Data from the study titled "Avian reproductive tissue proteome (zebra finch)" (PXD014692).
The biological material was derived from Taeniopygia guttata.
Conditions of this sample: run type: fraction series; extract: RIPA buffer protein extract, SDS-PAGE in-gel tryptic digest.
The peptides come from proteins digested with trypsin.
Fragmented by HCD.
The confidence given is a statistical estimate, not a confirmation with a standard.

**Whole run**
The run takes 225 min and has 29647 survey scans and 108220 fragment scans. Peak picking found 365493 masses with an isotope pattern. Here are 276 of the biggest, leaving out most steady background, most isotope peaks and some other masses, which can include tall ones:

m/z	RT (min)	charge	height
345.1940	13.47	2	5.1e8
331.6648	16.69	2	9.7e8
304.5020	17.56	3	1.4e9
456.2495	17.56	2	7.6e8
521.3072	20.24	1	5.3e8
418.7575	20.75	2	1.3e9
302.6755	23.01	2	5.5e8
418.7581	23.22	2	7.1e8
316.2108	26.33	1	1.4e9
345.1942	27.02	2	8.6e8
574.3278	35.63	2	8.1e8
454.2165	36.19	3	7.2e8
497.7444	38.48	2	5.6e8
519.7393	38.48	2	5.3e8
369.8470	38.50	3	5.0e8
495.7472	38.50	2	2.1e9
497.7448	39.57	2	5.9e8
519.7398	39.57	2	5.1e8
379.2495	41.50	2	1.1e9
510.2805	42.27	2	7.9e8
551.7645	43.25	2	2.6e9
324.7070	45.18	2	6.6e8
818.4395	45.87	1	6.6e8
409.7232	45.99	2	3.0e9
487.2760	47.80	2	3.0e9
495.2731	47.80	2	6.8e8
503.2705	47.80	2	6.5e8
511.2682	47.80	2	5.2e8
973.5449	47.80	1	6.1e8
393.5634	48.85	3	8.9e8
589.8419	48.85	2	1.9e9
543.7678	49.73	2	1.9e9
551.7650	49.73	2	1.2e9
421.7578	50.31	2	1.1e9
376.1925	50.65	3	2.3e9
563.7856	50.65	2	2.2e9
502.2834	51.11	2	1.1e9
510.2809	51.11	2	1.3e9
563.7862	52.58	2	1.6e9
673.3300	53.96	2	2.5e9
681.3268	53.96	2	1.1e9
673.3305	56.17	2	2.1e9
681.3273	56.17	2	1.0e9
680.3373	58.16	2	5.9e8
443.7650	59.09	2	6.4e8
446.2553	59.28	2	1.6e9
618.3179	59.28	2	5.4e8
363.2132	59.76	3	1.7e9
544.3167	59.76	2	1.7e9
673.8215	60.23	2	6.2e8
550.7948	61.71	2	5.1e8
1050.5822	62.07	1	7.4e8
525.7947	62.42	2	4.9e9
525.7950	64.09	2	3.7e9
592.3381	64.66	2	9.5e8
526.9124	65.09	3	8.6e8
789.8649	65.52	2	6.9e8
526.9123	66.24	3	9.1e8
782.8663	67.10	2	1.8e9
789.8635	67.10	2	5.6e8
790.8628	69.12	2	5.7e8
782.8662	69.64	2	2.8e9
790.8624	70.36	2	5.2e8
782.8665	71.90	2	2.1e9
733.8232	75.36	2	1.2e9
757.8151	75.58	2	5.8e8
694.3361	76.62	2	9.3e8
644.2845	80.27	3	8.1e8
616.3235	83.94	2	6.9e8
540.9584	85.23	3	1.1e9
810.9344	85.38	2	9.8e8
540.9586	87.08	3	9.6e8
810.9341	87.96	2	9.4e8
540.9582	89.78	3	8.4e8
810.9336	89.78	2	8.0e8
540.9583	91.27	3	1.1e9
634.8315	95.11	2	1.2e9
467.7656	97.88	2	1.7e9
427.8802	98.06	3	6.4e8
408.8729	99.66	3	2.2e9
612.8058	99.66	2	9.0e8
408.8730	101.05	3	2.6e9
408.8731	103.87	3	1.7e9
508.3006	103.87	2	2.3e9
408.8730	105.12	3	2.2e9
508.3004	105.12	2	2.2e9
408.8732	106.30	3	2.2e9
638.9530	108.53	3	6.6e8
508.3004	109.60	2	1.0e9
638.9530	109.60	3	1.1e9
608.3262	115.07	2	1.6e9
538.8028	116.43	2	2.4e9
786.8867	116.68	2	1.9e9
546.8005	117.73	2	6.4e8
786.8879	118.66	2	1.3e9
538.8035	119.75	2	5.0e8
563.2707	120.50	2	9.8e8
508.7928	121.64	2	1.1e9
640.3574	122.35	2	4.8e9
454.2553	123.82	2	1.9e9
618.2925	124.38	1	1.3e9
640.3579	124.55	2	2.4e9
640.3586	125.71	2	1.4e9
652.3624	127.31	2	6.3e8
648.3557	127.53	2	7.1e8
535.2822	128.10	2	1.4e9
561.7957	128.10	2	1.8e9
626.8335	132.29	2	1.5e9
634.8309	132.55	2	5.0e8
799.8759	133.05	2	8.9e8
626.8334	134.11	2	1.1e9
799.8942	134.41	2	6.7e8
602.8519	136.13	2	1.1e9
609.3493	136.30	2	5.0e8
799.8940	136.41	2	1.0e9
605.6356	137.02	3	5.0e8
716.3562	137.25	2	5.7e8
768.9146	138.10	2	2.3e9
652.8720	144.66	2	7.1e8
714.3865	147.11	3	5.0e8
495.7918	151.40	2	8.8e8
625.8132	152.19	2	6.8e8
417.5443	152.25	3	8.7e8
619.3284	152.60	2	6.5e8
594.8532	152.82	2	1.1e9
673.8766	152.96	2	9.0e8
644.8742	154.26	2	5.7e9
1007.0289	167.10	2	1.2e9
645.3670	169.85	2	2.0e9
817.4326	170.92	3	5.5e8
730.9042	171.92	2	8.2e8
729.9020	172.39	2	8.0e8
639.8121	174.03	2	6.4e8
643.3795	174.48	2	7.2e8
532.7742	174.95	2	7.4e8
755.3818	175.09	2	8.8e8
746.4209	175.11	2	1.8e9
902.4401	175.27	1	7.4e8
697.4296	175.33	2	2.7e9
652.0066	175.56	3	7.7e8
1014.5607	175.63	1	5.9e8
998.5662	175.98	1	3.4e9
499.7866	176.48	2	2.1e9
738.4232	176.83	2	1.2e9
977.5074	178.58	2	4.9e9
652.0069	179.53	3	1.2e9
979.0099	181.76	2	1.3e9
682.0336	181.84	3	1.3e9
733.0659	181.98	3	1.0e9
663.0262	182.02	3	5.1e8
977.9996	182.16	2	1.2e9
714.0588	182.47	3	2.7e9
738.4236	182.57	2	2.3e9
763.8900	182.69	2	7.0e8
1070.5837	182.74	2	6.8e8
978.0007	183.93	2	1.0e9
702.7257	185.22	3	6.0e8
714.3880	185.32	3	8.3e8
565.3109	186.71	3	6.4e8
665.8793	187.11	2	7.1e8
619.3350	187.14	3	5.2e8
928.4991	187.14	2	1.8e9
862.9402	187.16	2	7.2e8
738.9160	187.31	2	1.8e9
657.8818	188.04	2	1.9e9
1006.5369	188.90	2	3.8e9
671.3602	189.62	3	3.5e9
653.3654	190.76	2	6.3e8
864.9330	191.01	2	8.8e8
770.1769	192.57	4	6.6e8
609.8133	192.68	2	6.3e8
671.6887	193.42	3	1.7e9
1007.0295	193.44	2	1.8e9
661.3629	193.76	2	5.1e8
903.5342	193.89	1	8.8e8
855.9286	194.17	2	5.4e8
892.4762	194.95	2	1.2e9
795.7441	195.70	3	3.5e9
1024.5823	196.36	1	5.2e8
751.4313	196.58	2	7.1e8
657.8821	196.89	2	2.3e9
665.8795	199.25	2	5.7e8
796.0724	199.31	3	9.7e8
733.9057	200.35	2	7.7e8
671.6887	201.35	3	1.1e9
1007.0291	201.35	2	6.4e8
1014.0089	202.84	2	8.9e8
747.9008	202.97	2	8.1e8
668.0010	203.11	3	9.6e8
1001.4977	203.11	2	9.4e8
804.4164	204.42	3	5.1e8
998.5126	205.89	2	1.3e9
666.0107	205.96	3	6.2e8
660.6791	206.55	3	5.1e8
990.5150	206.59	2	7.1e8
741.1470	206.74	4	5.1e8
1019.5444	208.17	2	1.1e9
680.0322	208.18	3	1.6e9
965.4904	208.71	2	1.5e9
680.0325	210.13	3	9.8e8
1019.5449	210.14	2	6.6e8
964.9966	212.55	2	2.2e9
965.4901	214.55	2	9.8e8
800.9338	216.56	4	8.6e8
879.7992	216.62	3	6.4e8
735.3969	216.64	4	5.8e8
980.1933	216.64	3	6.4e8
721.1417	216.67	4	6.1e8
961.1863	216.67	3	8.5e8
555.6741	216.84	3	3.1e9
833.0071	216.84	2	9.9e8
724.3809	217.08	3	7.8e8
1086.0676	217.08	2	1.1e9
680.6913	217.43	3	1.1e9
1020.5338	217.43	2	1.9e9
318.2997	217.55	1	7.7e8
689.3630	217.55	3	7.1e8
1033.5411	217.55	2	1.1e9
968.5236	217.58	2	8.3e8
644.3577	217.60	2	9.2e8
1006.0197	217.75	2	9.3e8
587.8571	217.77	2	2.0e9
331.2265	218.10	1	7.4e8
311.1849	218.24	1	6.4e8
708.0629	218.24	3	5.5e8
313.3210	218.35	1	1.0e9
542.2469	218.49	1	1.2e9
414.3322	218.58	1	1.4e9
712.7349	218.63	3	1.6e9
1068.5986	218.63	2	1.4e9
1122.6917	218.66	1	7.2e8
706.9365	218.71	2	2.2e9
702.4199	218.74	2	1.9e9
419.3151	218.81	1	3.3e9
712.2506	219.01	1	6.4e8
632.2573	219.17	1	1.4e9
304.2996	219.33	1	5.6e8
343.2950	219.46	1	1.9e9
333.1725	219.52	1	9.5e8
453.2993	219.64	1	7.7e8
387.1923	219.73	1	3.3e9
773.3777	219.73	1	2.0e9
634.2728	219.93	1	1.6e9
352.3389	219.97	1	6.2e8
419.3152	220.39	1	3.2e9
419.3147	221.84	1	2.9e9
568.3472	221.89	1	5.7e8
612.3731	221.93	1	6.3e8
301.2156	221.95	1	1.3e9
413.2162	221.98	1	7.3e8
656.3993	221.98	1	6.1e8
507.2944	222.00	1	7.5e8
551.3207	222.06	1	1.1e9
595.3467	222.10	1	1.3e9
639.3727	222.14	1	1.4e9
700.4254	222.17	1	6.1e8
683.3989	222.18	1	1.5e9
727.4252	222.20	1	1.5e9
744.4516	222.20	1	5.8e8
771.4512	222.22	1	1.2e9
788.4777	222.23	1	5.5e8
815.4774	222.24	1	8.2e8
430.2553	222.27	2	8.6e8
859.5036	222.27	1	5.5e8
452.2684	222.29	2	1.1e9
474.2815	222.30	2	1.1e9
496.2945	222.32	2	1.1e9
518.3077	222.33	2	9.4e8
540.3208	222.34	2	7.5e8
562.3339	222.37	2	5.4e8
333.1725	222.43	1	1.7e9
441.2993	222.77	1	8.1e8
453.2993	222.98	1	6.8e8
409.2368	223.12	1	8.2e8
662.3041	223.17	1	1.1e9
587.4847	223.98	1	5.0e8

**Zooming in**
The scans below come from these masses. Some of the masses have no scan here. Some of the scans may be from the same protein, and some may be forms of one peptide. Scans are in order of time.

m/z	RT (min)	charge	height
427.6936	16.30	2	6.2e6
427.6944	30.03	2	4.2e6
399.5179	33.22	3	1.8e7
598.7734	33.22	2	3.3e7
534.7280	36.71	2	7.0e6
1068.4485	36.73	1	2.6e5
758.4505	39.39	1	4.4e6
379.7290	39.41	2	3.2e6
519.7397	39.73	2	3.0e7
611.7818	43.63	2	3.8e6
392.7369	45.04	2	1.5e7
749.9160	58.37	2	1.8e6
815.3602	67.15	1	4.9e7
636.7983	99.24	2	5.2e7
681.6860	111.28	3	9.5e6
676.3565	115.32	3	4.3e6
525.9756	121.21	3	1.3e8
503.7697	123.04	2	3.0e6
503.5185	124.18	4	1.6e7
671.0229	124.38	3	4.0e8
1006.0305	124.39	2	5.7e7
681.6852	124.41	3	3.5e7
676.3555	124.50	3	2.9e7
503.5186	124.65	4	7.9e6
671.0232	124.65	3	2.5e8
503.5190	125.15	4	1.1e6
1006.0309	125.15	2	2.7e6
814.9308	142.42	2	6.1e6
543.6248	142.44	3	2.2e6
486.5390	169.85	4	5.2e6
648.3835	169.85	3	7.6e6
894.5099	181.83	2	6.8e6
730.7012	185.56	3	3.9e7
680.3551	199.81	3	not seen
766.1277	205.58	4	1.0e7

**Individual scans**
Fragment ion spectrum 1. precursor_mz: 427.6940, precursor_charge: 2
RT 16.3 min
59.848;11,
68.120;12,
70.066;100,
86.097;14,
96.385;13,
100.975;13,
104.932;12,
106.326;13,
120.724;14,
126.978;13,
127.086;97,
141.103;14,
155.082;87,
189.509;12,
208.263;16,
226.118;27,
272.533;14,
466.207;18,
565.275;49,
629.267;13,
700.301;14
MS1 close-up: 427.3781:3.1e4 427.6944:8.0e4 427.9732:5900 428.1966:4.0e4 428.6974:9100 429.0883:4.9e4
Rank 1: GPAYGM[+15.9949]SR
Estimated confidence: 90%
Other possibilities: none
From: Transgelin (TAGLN, B5FXC3)
Ion assignments: immonium P 70.066; a2 127.086; b2 155.082; b3 226.118; y4 466.207; y5-CH4SO 565.275; y5 629.267; y6 700.301

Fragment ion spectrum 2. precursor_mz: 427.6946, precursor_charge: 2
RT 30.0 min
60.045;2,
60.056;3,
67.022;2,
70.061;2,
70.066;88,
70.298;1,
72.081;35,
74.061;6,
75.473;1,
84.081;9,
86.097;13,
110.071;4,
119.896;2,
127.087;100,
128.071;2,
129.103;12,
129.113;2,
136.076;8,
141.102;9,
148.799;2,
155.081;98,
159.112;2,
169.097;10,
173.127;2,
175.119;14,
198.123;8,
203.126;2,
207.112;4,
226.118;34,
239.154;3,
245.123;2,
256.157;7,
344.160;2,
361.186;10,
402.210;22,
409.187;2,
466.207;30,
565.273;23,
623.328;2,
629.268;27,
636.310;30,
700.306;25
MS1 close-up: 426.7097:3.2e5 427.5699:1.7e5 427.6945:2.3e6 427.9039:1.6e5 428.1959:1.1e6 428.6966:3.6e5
Same precursor as scan 1, but 14 min later. The peaks in common include scan 1's b2, b3, y4, y5 and y6.
Rank 1: GPAYGM[+15.9949]SR
Estimated confidence: 99%
Other possibilities: none
From: Transgelin (TAGLN, B5FXC3)
Ion assignments: immonium S 60.045; immonium P 70.066; a2 127.087; immonium R 129.113; immonium Y 136.076; internal PA-CO 141.102; b2 155.081; internal PA 169.097; y1 175.119; a3 198.123; b3 226.118; y2-NH3 245.123; y4-CH4SO 402.210; y3 409.187; y4 466.207; y5-CH4SO 565.273; y5 629.268; y6-CH4SO 636.310; y6 700.306

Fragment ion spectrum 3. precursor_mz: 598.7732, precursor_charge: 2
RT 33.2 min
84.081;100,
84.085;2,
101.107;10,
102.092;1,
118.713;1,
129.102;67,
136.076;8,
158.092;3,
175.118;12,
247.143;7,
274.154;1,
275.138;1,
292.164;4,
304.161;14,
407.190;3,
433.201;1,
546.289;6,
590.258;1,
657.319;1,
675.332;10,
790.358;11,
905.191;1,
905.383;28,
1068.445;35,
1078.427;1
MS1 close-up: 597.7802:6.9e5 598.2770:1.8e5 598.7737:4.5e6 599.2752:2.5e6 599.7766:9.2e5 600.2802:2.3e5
Rank 1: KYDDELEER
Estimated confidence: 99%
Other possibilities: none
From: Transgelin (TAGLN, B5FXC3)
Ion assignments: immonium K-NH3 84.081; a1 101.107; immonium Y 136.076; y1-NH3 158.092; y1 175.118; b2-H2O 274.154; b2-NH3 275.138; b2 292.164; y2 304.161; b3 407.190; y3 433.201; y4 546.289; precursor-NH3++ 590.258; y5-H2O 657.319; y5 675.332; y6 790.358; y7 905.383; y8 1068.445

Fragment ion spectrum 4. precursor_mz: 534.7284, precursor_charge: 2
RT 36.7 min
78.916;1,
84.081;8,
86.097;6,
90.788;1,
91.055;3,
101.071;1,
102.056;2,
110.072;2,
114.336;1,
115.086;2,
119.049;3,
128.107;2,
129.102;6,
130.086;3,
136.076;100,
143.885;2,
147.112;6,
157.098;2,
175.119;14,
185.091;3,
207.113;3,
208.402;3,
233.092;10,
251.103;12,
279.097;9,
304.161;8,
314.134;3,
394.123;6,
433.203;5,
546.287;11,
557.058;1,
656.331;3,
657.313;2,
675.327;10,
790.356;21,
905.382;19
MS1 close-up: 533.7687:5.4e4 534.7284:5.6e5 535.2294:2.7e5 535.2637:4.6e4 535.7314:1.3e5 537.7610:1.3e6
Compared with scan 3, the neutral mass is about 128.09 Da lighter. The peaks in common include that scan's y1, y2, y3, y4, y5, y6 and y7. Shifted by that mass: that scan's b3 to 279.097 (b2 here).
Rank 1: YDDELEER
Estimated confidence: 99%
Other possibilities: none
From: Transgelin (TAGLN, B5FXC3)
Ion assignments: immonium L/I 86.097; immonium E 102.056; immonium Y 136.076; y1 175.119; a2 251.103; b2 279.097; y2 304.161; b3 394.123; y3 433.203; y4 546.287; y5-H2O 657.313; y5 675.327; y6 790.356; y7 905.382

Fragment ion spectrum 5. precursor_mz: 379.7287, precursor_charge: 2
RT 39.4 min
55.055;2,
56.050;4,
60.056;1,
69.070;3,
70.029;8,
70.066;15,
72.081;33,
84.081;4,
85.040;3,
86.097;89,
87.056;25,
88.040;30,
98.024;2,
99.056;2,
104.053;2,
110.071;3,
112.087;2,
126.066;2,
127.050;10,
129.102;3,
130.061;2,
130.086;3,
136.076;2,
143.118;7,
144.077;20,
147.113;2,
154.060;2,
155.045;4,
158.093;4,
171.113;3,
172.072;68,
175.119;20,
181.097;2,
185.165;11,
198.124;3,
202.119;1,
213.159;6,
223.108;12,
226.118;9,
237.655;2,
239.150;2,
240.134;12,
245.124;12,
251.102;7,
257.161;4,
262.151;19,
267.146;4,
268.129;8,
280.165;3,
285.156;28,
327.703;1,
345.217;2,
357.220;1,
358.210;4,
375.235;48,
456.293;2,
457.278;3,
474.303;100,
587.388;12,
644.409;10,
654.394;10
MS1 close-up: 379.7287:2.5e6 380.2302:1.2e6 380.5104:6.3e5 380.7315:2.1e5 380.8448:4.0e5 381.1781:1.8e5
Rank 1: NGIVLSR
Estimated confidence: 99%
Other possibilities: none
From: Transgelin (TAGLN, B5FXC3)
Ion assignments: immonium V 72.081; immonium L/I 86.097; a1 87.056; immonium R-NH3 112.087; internal GI-CO 143.118; a2 144.077; b2-H2O 154.060; b2-NH3 155.045; y1-NH3 158.093; internal GI 171.113; b2 172.072; y1 175.119; internal IV-CO 185.165; internal IV 213.159; y4++ 237.655; y2-NH3 245.124; a3 257.161; y2 262.151; b3-H2O 267.146; b3-NH3 268.129; b3 285.156; y3-H2O 357.220; y3-NH3 358.210; y3 375.235; y4-H2O 456.293; y4-NH3 457.278; y4 474.303; y5 587.388; y6 644.409

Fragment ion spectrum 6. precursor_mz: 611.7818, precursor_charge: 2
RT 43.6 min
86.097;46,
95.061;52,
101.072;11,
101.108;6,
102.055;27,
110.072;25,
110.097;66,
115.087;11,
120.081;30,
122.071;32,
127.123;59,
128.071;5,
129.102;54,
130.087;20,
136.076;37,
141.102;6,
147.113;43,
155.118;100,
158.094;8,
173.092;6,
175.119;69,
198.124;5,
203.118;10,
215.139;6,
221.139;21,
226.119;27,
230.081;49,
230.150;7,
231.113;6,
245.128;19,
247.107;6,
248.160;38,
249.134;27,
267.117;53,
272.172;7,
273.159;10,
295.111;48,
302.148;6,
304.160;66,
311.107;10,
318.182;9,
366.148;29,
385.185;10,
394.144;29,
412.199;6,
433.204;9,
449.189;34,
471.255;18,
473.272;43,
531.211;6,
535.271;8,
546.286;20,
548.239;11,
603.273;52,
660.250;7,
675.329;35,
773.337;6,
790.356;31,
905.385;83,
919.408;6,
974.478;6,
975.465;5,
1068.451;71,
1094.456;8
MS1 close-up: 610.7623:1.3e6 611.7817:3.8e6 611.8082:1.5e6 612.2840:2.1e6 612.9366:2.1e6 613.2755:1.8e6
Relative to scan 3, the neutral mass is about 26.02 Da heavier. Shared peaks include that scan's y1, y2, y4, y5, y7 and y8. Moved by the same mass: that scan's b2 to 318.182, b3 to 433.204.
Rank 1: [+26.0157]-KYDDELEER
Estimated confidence: 90%
Other possibilities: none
From: Transgelin (TAGLN, B5FXC3)
Ion assignments: immonium L/I 86.097; immonium K 101.108; immonium E 102.055; a1 127.123; immonium Y 136.076; b1 155.118; y1-NH3 158.094; y1 175.119; y2 304.160; b2 318.182; b3 433.204; b4-NH3 531.211; y4 546.286; b4 548.239; precursor-NH3++ 603.273; b5-NH3 660.250; y5 675.329; b6-NH3 773.337; b6 790.356; y7 905.385; b7 919.408; y8 1068.451

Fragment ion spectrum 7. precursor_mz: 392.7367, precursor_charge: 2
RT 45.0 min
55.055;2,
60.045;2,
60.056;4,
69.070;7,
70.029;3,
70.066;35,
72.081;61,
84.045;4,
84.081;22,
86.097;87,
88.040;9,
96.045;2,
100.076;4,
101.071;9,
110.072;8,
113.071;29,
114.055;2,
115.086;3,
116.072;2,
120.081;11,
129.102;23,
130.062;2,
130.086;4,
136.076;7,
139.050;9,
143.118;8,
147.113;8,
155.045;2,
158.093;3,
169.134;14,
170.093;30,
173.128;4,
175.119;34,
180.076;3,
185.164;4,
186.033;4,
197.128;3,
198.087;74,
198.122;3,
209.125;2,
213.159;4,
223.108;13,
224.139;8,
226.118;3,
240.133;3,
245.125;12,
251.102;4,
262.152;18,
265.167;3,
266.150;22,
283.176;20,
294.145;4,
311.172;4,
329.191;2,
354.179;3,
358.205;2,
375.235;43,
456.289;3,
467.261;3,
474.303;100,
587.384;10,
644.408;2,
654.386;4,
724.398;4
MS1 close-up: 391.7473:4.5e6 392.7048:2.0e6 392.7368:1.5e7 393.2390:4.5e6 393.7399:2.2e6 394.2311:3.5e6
Against scan 5, the neutral mass is about 26.02 Da heavier. Recurring here: that scan's y1, y2, y3, y4, y5 and y6. Shifted by that mass: that scan's b2 to 198.087, b3 to 311.172.
Rank 1: [+26.0157]-NGIVLSR
Estimated confidence: 85%
Other possibilities: none
From: Transgelin (TAGLN, B5FXC3)
Ion assignments: immonium S 60.045; immonium V 72.081; immonium L/I 86.097; a1 113.071; y1-NH3 158.093; a2 170.093; y1 175.119; b2-H2O 180.076; internal IV-CO 185.164; b2 198.087; internal IV 213.159; y2-NH3 245.125; y2 262.152; a3 283.176; b3-NH3 294.145; b3 311.172; y3-NH3 358.205; y3 375.235; y4-H2O 456.289; y4 474.303; y5 587.384; y6 644.408

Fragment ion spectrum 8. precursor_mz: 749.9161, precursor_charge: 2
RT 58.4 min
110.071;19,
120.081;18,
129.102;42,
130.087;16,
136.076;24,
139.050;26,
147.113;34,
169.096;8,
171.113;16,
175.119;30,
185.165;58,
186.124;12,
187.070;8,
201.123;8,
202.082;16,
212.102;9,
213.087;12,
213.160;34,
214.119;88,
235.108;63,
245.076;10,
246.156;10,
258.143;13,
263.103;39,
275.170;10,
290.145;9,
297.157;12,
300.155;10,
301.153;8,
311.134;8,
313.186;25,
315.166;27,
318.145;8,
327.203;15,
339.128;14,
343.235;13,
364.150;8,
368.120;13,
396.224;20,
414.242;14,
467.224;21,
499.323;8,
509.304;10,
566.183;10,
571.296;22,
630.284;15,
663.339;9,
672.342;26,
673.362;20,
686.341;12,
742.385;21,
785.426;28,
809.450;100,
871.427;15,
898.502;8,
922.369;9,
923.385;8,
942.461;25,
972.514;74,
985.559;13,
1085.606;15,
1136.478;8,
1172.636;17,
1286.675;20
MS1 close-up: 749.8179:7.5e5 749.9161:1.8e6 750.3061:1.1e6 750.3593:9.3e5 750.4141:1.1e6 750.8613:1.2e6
Rank 1: LVNSLYPD[-18.0106]GSKPVK
Estimated confidence: 70%
Other possibilities: LVNSLYPDGS[-18.0106]KPVK [20%]
Positional isomers that this scan does not fully resolve.
From: Transgelin (TAGLN, B5FXC3)
Ion assignments, taking the likeliest candidate: y1-H2O 129.102; y1-NH3 130.087; immonium Y 136.076; y1 147.113; a2 185.165; b2 213.160; internal NSL-H2O 297.157; internal VNS 301.153; internal SKP 313.186; internal NSL 315.166; b3 327.203; internal PD[-18.0106]GS 339.128; y3 343.235; b4-H2O 396.224; internal PD[-18.0106]GSK 467.224; b5-H2O 509.304; b6-NH3 673.362; y8 809.450; y9 972.514; y10 1085.606; y11 1172.636; y12 1286.675

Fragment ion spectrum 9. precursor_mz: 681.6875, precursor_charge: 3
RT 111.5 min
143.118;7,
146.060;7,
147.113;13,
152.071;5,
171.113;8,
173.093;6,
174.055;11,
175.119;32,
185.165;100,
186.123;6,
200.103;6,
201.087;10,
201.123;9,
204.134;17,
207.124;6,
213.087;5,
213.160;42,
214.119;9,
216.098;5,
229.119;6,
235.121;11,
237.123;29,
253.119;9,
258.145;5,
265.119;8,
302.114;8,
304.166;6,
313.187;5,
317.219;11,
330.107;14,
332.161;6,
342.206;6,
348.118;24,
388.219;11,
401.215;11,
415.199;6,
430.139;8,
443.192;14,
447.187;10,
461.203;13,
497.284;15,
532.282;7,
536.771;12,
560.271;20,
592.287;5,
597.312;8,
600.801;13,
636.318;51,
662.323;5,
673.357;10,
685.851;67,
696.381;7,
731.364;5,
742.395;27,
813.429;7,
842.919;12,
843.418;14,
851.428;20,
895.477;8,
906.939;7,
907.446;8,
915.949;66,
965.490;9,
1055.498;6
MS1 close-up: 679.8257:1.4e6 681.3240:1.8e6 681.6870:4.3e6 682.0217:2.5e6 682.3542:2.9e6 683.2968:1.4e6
Rank 1: LVEW[+31.9898]IVAQC[+57.0215]GAAVGRPER
Estimated confidence: 90%
Other possibilities: none
From: Transgelin (TAGLN, B5FXC3)
Ion assignments: internal VA-CO 143.118; internal VA 171.113; y1 175.119; a2 185.165; internal AQ 200.103; internal VE-CO 201.123; b2 213.160; internal VE 229.119; y2 304.166; internal EW[+31.9898]-H2O 330.107; internal W[+31.9898]I 332.161; b3 342.206; internal EW[+31.9898] 348.118; y3 401.215; internal EW[+31.9898]I-H2O 443.192; internal VEW[+31.9898] 447.187; internal EW[+31.9898]I 461.203; y10++ 536.771; b4 560.271; y11-NH3++ 592.287; y5-NH3 597.312; y11++ 600.801; y12++ 636.318; b5 673.357; y13++ 685.851; y6-NH3 696.381; y14++ 742.395; y15-NH3++ 842.919; y15-NH3++ M+1 843.418; y15++ 851.428; y9-NH3 895.477; y16-H2O++ 906.939; y16-NH3++ 907.446; y16++ 915.949; y17++ 965.490; y10-NH3 1055.498

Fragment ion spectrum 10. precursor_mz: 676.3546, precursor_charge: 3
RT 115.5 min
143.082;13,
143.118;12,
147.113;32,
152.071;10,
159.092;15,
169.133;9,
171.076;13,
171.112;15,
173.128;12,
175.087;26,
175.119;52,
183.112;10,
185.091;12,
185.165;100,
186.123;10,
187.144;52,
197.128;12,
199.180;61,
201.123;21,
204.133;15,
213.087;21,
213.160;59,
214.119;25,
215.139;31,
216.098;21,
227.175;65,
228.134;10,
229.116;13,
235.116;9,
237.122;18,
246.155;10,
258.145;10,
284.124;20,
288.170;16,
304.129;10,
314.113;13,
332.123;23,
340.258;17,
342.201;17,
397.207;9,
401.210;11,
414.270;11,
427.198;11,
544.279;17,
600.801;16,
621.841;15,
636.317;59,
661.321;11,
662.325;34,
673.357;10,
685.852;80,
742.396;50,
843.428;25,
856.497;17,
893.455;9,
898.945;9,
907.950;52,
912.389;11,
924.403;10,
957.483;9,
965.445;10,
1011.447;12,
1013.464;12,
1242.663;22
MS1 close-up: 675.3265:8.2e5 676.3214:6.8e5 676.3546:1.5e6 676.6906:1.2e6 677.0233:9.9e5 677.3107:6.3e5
Compared with scan 9, this peptide measures about 16.00 Da lighter. Recurring here: scan 9's b2, b3, y1, y3, y11++, y12++, y13++ and y14++. Shifted by that mass, divided by the ion's charge: scan 9's b4 to 544.279, y15++ to 843.428, y16++ to 907.950, y17++ to 957.483.
Rank 1: LVEW[+15.9949]IVAQC[+57.0215]GAAVGRPER
Estimated confidence: 90%
Other possibilities: none
From: Transgelin (TAGLN, B5FXC3)
Ion assignments: immonium W 159.092; y1 175.119; a2 185.165; b2 213.160; internal AVG 228.134; b3 342.201; y3 401.210; b4 544.279; y11++ 600.801; y12++ 636.317; y13++ 685.852; y14++ 742.396; y15++ 843.428; y16-H2O++ 898.945; y16++ 907.950; y17++ 957.483

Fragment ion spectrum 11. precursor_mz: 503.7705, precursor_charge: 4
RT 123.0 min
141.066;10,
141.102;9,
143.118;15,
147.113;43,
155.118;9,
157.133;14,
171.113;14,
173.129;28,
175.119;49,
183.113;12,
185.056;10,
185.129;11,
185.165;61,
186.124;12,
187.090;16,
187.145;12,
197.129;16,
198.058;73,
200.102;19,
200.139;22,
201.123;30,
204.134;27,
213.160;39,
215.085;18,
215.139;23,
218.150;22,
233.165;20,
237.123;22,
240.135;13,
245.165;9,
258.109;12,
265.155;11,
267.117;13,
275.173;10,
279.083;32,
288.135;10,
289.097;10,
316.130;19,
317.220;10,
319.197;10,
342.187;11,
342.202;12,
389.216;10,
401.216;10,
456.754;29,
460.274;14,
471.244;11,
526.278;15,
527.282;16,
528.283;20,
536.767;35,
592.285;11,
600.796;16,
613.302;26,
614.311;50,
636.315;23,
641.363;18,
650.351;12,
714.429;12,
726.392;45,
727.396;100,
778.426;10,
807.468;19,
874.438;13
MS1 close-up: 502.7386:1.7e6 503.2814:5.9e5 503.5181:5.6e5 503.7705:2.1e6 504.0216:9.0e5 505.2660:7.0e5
Rank 1: LVEWIVAQC[+57.0215]GAAVGRPER picked at isotope +1
Estimated confidence: 99%
Other possibilities: none
From: Transgelin (TAGLN, B5FXC3)
Ion assignments: y1 175.119; a2 185.165; internal GAA 200.102; b2 213.160; internal C[+57.0215]GA 289.097; b3 342.202; y3 401.216; y9++ 456.754; b4 528.283; y10++ 536.767; y11-NH3++ 592.285; y11++ 600.796; y12++ 636.315; b5 641.363

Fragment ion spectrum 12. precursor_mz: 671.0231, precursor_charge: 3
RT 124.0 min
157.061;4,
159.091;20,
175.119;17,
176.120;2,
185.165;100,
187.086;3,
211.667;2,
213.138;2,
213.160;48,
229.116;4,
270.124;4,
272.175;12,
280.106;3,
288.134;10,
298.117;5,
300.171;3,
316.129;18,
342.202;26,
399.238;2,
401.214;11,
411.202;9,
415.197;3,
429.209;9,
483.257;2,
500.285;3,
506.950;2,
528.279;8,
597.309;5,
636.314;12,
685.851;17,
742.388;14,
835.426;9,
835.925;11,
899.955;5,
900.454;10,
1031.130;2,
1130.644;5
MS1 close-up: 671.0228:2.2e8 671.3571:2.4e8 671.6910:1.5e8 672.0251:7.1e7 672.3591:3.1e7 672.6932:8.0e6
Against scan 10, the neutral mass is about 15.99 Da lighter. The peaks in common include scan 10's b2, b3, y1, y3, y12++, y13++ and y14++. Moved by the same mass, divided by the ion's charge: that scan's b4 to 528.279, y15++ to 835.426, y16++ to 899.955.
Rank 1: LVEWIVAQC[+57.0215]GAAVGRPER
Estimated confidence: 90%
Other possibilities: none
From: Transgelin (TAGLN, B5FXC3)
Ion assignments: immonium W 159.091; y1 175.119; a2 185.165; b2 213.160; internal VE 229.116; internal WI-CO 272.175; internal EW-CO 288.134; internal EW-H2O 298.117; internal WI 300.171; internal EW 316.129; b3 342.202; internal WIV 399.238; y3 401.214; internal VEW 415.197; a4 500.285; b4 528.279; y5-NH3 597.309; y12++ 636.314; y13++ 685.851; y14++ 742.388; y15++ 835.426; y15++ M+1 835.925; y16++ 899.955; y16++ M+1 900.454

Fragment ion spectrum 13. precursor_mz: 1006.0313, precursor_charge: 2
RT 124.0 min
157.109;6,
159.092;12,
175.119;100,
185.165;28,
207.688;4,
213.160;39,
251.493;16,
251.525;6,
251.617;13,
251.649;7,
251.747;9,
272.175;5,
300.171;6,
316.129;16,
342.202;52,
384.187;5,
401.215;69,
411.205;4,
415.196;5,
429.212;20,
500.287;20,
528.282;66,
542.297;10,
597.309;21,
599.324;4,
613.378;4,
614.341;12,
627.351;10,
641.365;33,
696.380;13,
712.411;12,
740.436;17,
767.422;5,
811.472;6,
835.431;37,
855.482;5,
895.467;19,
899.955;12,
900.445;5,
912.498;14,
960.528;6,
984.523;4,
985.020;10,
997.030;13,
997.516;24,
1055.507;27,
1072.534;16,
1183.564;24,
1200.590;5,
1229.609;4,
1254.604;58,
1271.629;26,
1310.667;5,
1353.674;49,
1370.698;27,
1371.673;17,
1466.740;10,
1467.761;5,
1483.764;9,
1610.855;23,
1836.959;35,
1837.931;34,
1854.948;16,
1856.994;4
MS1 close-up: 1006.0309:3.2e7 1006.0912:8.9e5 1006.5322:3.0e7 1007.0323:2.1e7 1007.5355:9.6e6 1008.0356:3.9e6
Same neutral mass as scan 12, at another charge and at about the same time. Shared peaks include that scan's b2, b3, b4, y1, y3, y15++ and y16++.
Rank 1: LVEWIVAQC[+57.0215]GAAVGRPER
Estimated confidence: 99%
Other possibilities: none
From: Transgelin (TAGLN, B5FXC3)
Ion assignments: y1-H2O 157.109; immonium W 159.092; y1 175.119; a2 185.165; b2 213.160; internal WI-CO 272.175; internal WI 300.171; internal EW 316.129; b3 342.202; y3-NH3 384.187; y3 401.215; internal EWI-H2O 411.205; internal VEW 415.196; internal EWI 429.212; a4 500.287; b4 528.282; y5-NH3 597.309; y5 614.341; b5 641.365; y6-NH3 696.380; b6 740.436; y7-NH3 767.422; b7 811.472; y15++ 835.431; y8 855.482; y9-NH3 895.467; y16++ 899.955; y9 912.498; precursor-H2O++ 997.030; precursor-NH3++ 997.516; y10-NH3 1055.507; y10 1072.534; y11-NH3 1183.564; y11 1200.590; y12-NH3 1254.604; y12 1271.629; y13-NH3 1353.674; y13 1370.698; b15 1610.855; b17 1836.959

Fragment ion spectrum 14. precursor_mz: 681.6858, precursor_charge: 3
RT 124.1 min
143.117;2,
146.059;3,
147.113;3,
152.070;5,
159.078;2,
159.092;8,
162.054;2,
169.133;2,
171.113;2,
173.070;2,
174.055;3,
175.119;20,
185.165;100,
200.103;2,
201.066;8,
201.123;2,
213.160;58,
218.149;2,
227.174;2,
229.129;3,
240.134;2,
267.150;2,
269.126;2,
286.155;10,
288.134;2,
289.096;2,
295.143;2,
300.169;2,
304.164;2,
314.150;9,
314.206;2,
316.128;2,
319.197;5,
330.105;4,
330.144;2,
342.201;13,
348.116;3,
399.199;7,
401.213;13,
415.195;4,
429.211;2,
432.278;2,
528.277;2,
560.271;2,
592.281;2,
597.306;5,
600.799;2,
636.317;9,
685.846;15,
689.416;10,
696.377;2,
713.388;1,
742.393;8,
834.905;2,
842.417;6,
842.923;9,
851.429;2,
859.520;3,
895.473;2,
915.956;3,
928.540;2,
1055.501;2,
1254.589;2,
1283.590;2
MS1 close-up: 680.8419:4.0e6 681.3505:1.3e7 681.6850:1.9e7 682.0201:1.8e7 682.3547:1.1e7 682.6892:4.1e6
Same precursor as scan 9, but 13 min later. Recurring here: that scan's y2, y3, y11++, y12++, y13++, y14++, y15++ and y16++.
Rank 1: LVEW[+31.9898]IVAQC[+57.0215]GAAVGRPER
Estimated confidence: 90%
Other possibilities: none
From: Transgelin (TAGLN, B5FXC3)
Ion assignments: internal VA-CO 143.117; immonium W 159.092; internal VA 171.113; y1 175.119; a2 185.165; internal AQ 200.103; b2 213.160; y2-H2O 286.155; internal QC[+57.0215] 289.096; y2 304.164; a3 314.206; b3 342.201; internal EW[+31.9898] 348.116; y3 401.213; b4 560.271; y11-NH3++ 592.281; y5-NH3 597.306; y11++ 600.799; y12++ 636.317; y13++ 685.846; y6-NH3 696.377; y14++ 742.393; y15-H2O++ 842.417; y15-H2O++ M+1 842.923; y15++ 851.429; y9-NH3 895.473; y16++ 915.956; y10-NH3 1055.501; y12-NH3 1254.589

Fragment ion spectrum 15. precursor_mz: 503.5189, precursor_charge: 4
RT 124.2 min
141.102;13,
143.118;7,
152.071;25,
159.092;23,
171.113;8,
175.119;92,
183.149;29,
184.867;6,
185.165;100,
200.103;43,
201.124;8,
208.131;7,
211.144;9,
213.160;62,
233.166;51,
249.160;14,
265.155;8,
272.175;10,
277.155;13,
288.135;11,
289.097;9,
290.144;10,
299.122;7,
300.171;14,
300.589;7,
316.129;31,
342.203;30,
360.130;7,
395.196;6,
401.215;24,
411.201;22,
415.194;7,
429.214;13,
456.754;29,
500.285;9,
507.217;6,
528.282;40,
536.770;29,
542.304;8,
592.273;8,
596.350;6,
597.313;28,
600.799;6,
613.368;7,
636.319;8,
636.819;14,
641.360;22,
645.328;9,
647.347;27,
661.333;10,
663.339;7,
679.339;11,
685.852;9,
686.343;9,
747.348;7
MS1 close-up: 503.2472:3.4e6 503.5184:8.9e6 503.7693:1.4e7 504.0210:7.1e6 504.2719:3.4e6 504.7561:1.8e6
Same neutral mass as scan 12, at another charge and at about the same time. Recurring here: scan 12's b2, b3, b4, y1, y3, y12++ and y13++.
Rank 1: LVEWIVAQC[+57.0215]GAAVGRPER
Estimated confidence: 99%
Other possibilities: none
From: Transgelin (TAGLN, B5FXC3)
Ion assignments: internal VA-CO 143.118; immonium W 159.092; internal VA 171.113; y1 175.119; a2 185.165; internal AQ 200.103; b2 213.160; internal WI-CO 272.175; internal EW-CO 288.135; internal QC[+57.0215] 289.097; internal WI 300.171; internal EW 316.129; b3 342.203; y3 401.215; internal EWI-H2O 411.201; internal EWI 429.214; y9++ 456.754; a4 500.285; b4 528.282; y10++ 536.770; y5-NH3 597.313; y11++ 600.799; y12++ 636.319; y13++ 685.852

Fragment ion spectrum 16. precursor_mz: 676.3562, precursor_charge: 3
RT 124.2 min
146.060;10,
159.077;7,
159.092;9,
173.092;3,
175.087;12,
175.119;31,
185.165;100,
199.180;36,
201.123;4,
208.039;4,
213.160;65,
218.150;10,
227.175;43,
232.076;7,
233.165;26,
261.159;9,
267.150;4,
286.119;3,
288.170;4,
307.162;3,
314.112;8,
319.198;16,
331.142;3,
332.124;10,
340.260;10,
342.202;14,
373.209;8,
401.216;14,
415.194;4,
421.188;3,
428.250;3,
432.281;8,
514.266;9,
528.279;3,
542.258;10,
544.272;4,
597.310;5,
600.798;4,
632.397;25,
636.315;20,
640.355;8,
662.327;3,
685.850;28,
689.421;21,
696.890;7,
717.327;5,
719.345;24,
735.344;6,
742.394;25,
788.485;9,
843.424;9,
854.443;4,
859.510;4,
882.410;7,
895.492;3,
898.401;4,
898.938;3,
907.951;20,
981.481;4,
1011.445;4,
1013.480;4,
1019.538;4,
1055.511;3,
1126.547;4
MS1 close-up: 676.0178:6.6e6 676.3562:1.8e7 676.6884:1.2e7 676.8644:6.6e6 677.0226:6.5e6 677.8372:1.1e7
The same precursor as scan 10, but 9 min later. Recurring here: scan 10's y1, y3, y11++, y12++, y13++, y14++, y15++ and y16++.
Rank 1: LVEW[+15.9949]IVAQC[+57.0215]GAAVGRPER
Estimated confidence: 90%
Other possibilities: none
From: Transgelin (TAGLN, B5FXC3)
Ion assignments: immonium W 159.092; y1 175.119; a2 185.165; b2 213.160; internal EW[+15.9949]-H2O 314.112; internal EW[+15.9949] 332.124; b3 342.202; y3 401.216; b4 544.272; y5-NH3 597.310; y11++ 600.798; y12++ 636.315; y13++ 685.850; y14++ 742.394; y15++ 843.424; y16-H2O++ 898.938; y16++ 907.951; y10-NH3 1055.511

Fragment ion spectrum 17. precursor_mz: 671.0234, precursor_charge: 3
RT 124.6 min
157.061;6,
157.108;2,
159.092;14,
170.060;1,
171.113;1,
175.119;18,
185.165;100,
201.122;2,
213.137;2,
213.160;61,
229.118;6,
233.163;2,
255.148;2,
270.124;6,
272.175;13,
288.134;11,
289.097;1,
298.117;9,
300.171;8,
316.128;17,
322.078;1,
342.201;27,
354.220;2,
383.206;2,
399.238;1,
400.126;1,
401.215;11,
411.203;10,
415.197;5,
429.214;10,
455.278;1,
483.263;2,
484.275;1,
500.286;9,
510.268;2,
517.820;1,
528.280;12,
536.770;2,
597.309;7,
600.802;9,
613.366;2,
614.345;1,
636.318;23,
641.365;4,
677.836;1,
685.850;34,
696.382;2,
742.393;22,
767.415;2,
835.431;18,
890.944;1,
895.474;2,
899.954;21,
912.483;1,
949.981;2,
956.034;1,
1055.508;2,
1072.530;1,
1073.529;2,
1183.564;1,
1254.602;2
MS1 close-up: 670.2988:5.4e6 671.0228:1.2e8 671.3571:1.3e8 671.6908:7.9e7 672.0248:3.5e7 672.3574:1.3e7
The same neutral mass as scan 13, in a different charge state. The peaks in common include that scan's b3, b4, b5, y1, y3, y10, y15++ and y16++.
Rank 1: LVEWIVAQC[+57.0215]GAAVGRPER
Estimated confidence: 99%
Other possibilities: none
From: Transgelin (TAGLN, B5FXC3)
Ion assignments: y1-H2O 157.108; immonium W 159.092; internal VA 171.113; y1 175.119; a2 185.165; internal VE-CO 201.122; b2 213.160; internal VE 229.118; internal WI-CO 272.175; internal EW-CO 288.134; internal QC[+57.0215] 289.097; internal EW-H2O 298.117; internal WI 300.171; internal EW 316.128; b3 342.201; y3-H2O 383.206; internal WIV 399.238; y3 401.215; internal EWI-H2O 411.203; internal VEW 415.197; internal EWI 429.214; a4 500.286; b4-H2O 510.268; b4 528.280; y10++ 536.770; y5-NH3 597.309; y11++ 600.802; a5 613.366; y12++ 636.318; b5 641.365; y13++ 685.850; y6-NH3 696.382; y14++ 742.393; y7-NH3 767.415; y15++ 835.431; y16-H2O++ 890.944; y9-NH3 895.474; y16++ 899.954; y10-NH3 1055.508; y10 1072.530; y10 M+1 1073.529; y11-NH3 1183.564; y12-NH3 1254.602

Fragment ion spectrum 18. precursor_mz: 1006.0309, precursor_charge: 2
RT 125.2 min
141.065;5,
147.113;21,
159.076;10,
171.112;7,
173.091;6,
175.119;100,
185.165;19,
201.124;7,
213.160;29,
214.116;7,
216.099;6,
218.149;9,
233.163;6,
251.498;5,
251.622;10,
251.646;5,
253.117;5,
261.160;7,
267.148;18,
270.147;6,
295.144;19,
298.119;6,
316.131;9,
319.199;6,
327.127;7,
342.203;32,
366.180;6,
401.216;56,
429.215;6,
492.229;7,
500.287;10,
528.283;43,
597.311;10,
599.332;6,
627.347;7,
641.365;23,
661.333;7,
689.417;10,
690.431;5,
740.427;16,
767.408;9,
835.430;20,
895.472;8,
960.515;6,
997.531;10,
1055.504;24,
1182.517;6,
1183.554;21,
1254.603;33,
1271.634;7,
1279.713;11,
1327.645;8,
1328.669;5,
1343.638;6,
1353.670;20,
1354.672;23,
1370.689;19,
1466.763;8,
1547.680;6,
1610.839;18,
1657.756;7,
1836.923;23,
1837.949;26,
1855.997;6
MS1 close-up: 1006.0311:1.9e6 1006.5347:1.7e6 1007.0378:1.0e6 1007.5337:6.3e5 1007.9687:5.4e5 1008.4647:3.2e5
The same neutral mass as scan 12, in a different charge state. Shared peaks include that scan's b2, b3, b4, y1, y3 and y15++.
Rank 1: LVEWIVAQC[+57.0215]GAAVGRPER
Estimated confidence: 90%
Other possibilities: none
From: Transgelin (TAGLN, B5FXC3)
Ion assignments: internal VA 171.112; y1 175.119; a2 185.165; b2 213.160; internal EW-H2O 298.119; internal EW 316.131; b3 342.203; y3 401.216; internal EWI 429.215; a4 500.287; b4 528.283; y5-NH3 597.311; b5 641.365; b6 740.427; y7-NH3 767.408; y15++ 835.430; y9-NH3 895.472; precursor-NH3++ 997.531; y10-NH3 1055.504; y11-NH3 1183.554; y12-NH3 1254.603; y12 1271.634; y13-NH3 1353.670; y13-NH3 M+1 1354.672; y13 1370.689; y14-NH3 1466.763; b15 1610.839; b17 1836.923

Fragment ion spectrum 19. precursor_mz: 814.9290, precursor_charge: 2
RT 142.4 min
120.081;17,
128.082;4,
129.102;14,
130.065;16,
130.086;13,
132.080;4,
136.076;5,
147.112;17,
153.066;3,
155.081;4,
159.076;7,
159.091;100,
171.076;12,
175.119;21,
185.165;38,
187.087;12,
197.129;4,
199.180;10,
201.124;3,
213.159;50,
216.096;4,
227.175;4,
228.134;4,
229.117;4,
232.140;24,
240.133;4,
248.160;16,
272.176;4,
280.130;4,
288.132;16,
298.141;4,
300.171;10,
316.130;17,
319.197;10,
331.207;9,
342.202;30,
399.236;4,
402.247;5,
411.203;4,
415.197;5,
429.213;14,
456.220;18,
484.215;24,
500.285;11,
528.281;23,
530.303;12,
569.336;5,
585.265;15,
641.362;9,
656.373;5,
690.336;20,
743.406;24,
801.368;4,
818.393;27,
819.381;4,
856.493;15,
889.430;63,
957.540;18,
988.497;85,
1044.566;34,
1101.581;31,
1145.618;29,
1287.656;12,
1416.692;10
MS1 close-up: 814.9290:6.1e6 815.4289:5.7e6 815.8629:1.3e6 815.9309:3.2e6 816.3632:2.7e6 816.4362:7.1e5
Relative to scan 15, this peptide measures about 382.20 Da lighter. Recurring here: that scan's b2, b3, b4 and y1.
Rank 1: LVEWIVAQC[+57.0215]GAAVGR
Estimated confidence: 99%
Other possibilities: none
From: Transgelin (TAGLN, B5FXC3)
Ion assignments: immonium W 159.091; y1 175.119; a2 185.165; internal VE-CO 201.124; b2 213.159; internal AVG 228.134; internal VE 229.117; y2 232.140; internal WI-CO 272.176; internal EW-CO 288.132; internal WI 300.171; internal EW 316.130; y3 331.207; b3 342.202; internal WIV 399.236; y4 402.247; internal EWI-H2O 411.203; internal VEW 415.197; internal EWI 429.213; a4 500.285; b4 528.281; y6 530.303; b5 641.362; y7 690.336; y8-NH3 801.368; y8 818.393; y9 889.430; y10 988.497; y11 1101.581; y12 1287.656; y13 1416.692

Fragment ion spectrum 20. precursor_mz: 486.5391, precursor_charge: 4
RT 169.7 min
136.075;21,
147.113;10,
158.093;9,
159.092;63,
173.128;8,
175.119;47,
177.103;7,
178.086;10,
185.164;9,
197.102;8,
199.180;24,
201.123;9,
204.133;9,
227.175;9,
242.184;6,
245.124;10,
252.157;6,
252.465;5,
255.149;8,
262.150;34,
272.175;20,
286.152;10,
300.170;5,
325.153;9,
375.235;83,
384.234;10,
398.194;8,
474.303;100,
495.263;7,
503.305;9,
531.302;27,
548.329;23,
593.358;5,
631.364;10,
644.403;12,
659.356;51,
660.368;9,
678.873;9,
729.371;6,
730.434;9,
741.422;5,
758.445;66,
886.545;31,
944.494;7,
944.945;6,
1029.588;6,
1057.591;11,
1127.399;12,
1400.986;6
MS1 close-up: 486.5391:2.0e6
Compared with scan 5, this peptide measures about 1184.68 Da heavier. Shared peaks include scan 5's y1, y2, y3, y4 and y6.
Rank 1: GRLGFQVWLKNGIVLSR
Estimated confidence: 99%
Other possibilities: none
From: Transgelin (TAGLN, B5FXC3)
Ion assignments: y1-NH3 158.093; immonium W 159.092; internal LS-CO 173.128; y1 175.119; b2-NH3 197.102; internal LS 201.123; internal LK 242.184; y2-NH3 245.124; y2 262.150; internal WL-CO 272.175; internal VW 286.152; internal WL 300.170; y3 375.235; b4 384.234; y4 474.303; a5 503.305; b5 531.302; b10++ 593.358; a6 631.364; y6 644.403; b6 659.356; b12++ 678.873; a7 730.434; y7-NH3 741.422; b7 758.445; y8 886.545; b8 944.494; b9 1057.591

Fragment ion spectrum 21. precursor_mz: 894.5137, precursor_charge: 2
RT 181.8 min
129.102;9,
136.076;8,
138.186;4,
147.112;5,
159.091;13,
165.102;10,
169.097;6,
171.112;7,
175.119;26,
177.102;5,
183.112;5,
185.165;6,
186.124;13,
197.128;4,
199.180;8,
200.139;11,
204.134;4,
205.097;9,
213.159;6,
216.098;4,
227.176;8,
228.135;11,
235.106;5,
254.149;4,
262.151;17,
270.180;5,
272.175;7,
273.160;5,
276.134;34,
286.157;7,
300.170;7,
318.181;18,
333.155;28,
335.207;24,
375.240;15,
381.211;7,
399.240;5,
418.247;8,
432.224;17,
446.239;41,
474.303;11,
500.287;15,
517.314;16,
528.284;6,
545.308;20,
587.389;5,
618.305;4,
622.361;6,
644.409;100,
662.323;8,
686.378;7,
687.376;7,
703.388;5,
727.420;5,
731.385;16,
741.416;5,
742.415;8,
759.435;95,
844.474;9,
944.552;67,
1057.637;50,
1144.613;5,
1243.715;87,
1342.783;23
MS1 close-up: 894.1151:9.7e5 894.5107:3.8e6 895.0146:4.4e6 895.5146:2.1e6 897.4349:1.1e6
Against scan 20, this peptide measures about 155.11 Da lighter. Shared peaks include scan 20's y1, y2, y4 and y6.
Rank 1: LGFQVWLK[+58.0055]NGIVLSR
Estimated confidence: 75%
Other possibilities: none
From: Transgelin (TAGLN, B5FXC3), if the peptide is right
Ion assignments: immonium W 159.091; b2 171.112; y1 175.119; internal GF-CO 177.102; internal IV-CO 185.165; internal QV-CO 200.139; internal GF 205.097; internal IV 213.159; internal QV 228.135; y2 262.151; internal GIV 270.180; internal FQ 276.134; internal VW 286.157; b3-H2O 300.170; b3 318.181; internal GFQ 333.155; internal VWL 399.240; a4 418.247; internal GFQV 432.224; b4 446.239; y4 474.303; a5 517.314; b5-NH3 528.284; b5 545.308; y5 587.389; y10++ 622.361; y6 644.409; a6 703.388; b6 731.385; b7 844.474; y8 944.552; y9 1057.637; b9 1144.613; y10 1243.715; y11 1342.783

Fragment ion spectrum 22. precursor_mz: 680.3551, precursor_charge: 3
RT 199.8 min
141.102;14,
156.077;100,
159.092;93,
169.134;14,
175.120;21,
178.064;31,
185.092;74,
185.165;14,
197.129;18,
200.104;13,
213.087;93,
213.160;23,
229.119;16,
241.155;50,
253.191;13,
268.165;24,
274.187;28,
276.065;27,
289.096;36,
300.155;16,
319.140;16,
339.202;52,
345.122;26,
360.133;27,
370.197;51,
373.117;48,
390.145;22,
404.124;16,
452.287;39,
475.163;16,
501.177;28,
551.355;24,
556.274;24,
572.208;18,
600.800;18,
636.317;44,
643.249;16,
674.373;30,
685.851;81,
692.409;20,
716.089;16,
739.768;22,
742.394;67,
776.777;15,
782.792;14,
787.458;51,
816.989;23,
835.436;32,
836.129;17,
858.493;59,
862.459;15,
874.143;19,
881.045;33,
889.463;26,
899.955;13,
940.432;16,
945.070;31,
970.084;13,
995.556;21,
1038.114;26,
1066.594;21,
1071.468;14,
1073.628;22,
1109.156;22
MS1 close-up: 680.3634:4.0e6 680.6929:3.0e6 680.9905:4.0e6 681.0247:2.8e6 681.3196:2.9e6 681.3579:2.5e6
Rank 1: [+27.9949]-LVEWIVAQC[+57.0215]GAAVGRPER
Estimated confidence: 35%
Other possibilities: none
From: Transgelin (TAGLN, B5FXC3), if the peptide is right
Ion assignments: immonium W 159.092; y1 175.120; internal GAA 200.104; a2 213.160; b2 241.155; internal C[+57.0215]GA 289.096; internal AQC[+57.0215] 360.133; b3 370.197; b4 556.274; y11++ 600.800; y12++ 636.317; y13++ 685.851; y14++ 742.394; y15++ 835.436; y16++ 899.955

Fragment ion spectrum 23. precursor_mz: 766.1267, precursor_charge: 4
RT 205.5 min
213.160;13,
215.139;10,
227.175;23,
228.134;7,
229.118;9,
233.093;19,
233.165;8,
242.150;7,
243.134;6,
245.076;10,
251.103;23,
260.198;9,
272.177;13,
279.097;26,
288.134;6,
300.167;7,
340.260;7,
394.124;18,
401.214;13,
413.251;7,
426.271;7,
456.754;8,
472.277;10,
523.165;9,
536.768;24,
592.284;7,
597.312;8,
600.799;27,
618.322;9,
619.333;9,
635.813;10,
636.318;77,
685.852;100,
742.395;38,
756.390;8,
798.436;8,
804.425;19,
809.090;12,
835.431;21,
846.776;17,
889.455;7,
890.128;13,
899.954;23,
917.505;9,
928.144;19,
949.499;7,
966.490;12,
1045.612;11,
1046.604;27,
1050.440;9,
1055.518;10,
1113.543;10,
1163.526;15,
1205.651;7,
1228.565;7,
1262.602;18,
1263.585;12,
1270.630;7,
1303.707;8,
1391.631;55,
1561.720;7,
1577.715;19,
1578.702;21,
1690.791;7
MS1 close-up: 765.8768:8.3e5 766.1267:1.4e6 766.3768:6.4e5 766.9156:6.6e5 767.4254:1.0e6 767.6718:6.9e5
Rank 1: YDDELEERLVEWIVAQC[+57.0215]GAAVGRPER picked at isotope +1
Estimated confidence: 99%
Other possibilities: none
From: Transgelin (TAGLN, B5FXC3)
Ion assignments: internal LV 213.160; internal EL-CO 215.139; internal AVG 228.134; internal VE 229.118; internal AAV 242.150; internal EL 243.134; internal DE 245.076; a2 251.103; b2 279.097; b3 394.124; y3 401.214; y9++ 456.754; b4 523.165; y10++ 536.768; y11-NH3++ 592.284; y5-NH3 597.312; y11++ 600.799; y12++ 636.318; y13++ 685.852; y14++ 742.395; y21+++ 809.090; y15++ 835.431; y22+++ 846.776; y16++ 899.954; y24+++ 928.144; y17++ 949.499; y25+++ 966.490; b8 1050.440; y10-NH3 1055.518; b9 1163.526; b10 1262.602; b11 1391.631; b12 1577.715; b13 1690.791

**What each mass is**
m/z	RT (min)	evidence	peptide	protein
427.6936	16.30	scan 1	GPAYGM[+15.9949]SR	TAGLN
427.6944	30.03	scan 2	GPAYGM[+15.9949]SR	TAGLN
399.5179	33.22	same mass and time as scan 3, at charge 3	KYDDELEER	TAGLN
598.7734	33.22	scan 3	KYDDELEER	TAGLN
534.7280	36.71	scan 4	YDDELEER	TAGLN
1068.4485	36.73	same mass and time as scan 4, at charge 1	YDDELEER	TAGLN
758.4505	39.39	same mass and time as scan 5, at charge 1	NGIVLSR	TAGLN
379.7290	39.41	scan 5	NGIVLSR	TAGLN
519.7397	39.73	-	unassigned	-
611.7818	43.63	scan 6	[+26.0157]-KYDDELEER	TAGLN
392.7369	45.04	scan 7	[+26.0157]-NGIVLSR	TAGLN
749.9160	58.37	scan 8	LVNSLYPD[-18.0106]GSKPVK (site uncertain)	TAGLN
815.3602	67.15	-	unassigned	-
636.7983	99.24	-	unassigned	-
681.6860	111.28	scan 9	LVEW[+31.9898]IVAQC[+57.0215]GAAVGRPER	TAGLN
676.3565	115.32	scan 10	LVEW[+15.9949]IVAQC[+57.0215]GAAVGRPER	TAGLN
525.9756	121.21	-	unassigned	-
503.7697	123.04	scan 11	LVEWIVAQC[+57.0215]GAAVGRPER picked at isotope +1	TAGLN
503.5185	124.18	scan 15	LVEWIVAQC[+57.0215]GAAVGRPER	TAGLN
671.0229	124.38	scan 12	LVEWIVAQC[+57.0215]GAAVGRPER	TAGLN
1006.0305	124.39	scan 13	LVEWIVAQC[+57.0215]GAAVGRPER	TAGLN
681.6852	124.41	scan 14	LVEW[+31.9898]IVAQC[+57.0215]GAAVGRPER	TAGLN
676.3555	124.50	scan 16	LVEW[+15.9949]IVAQC[+57.0215]GAAVGRPER	TAGLN
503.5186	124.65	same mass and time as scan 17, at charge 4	LVEWIVAQC[+57.0215]GAAVGRPER	TAGLN
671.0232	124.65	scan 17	LVEWIVAQC[+57.0215]GAAVGRPER	TAGLN
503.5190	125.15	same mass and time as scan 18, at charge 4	LVEWIVAQC[+57.0215]GAAVGRPER	TAGLN
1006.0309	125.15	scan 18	LVEWIVAQC[+57.0215]GAAVGRPER	TAGLN
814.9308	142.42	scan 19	LVEWIVAQC[+57.0215]GAAVGR	TAGLN
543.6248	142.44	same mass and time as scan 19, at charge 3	LVEWIVAQC[+57.0215]GAAVGR	TAGLN
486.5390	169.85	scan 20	GRLGFQVWLKNGIVLSR	TAGLN
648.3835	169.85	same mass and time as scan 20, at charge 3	GRLGFQVWLKNGIVLSR	TAGLN
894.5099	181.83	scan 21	LGFQVWLK[+58.0055]NGIVLSR (uncertain)	TAGLN, if the peptide is right
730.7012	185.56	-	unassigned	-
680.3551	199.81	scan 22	[+27.9949]-LVEWIVAQC[+57.0215]GAAVGRPER (only a guess)	TAGLN, if the peptide is right
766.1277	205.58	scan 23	YDDELEERLVEWIVAQC[+57.0215]GAAVGRPER picked at isotope +1	TAGLN

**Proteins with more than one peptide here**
- Scans 1, 2, 3, 4, 5, 6, 7, 8, 9, 10, 11, 12, 13, 14, 15, 16, 17, 18, 19, 20 and 23: 9 peptides of Transgelin (TAGLN, B5FXC3). These scans cover residues 5-12 and 21-78 of its 152 residues. Scans 21 and 22 may belong here too.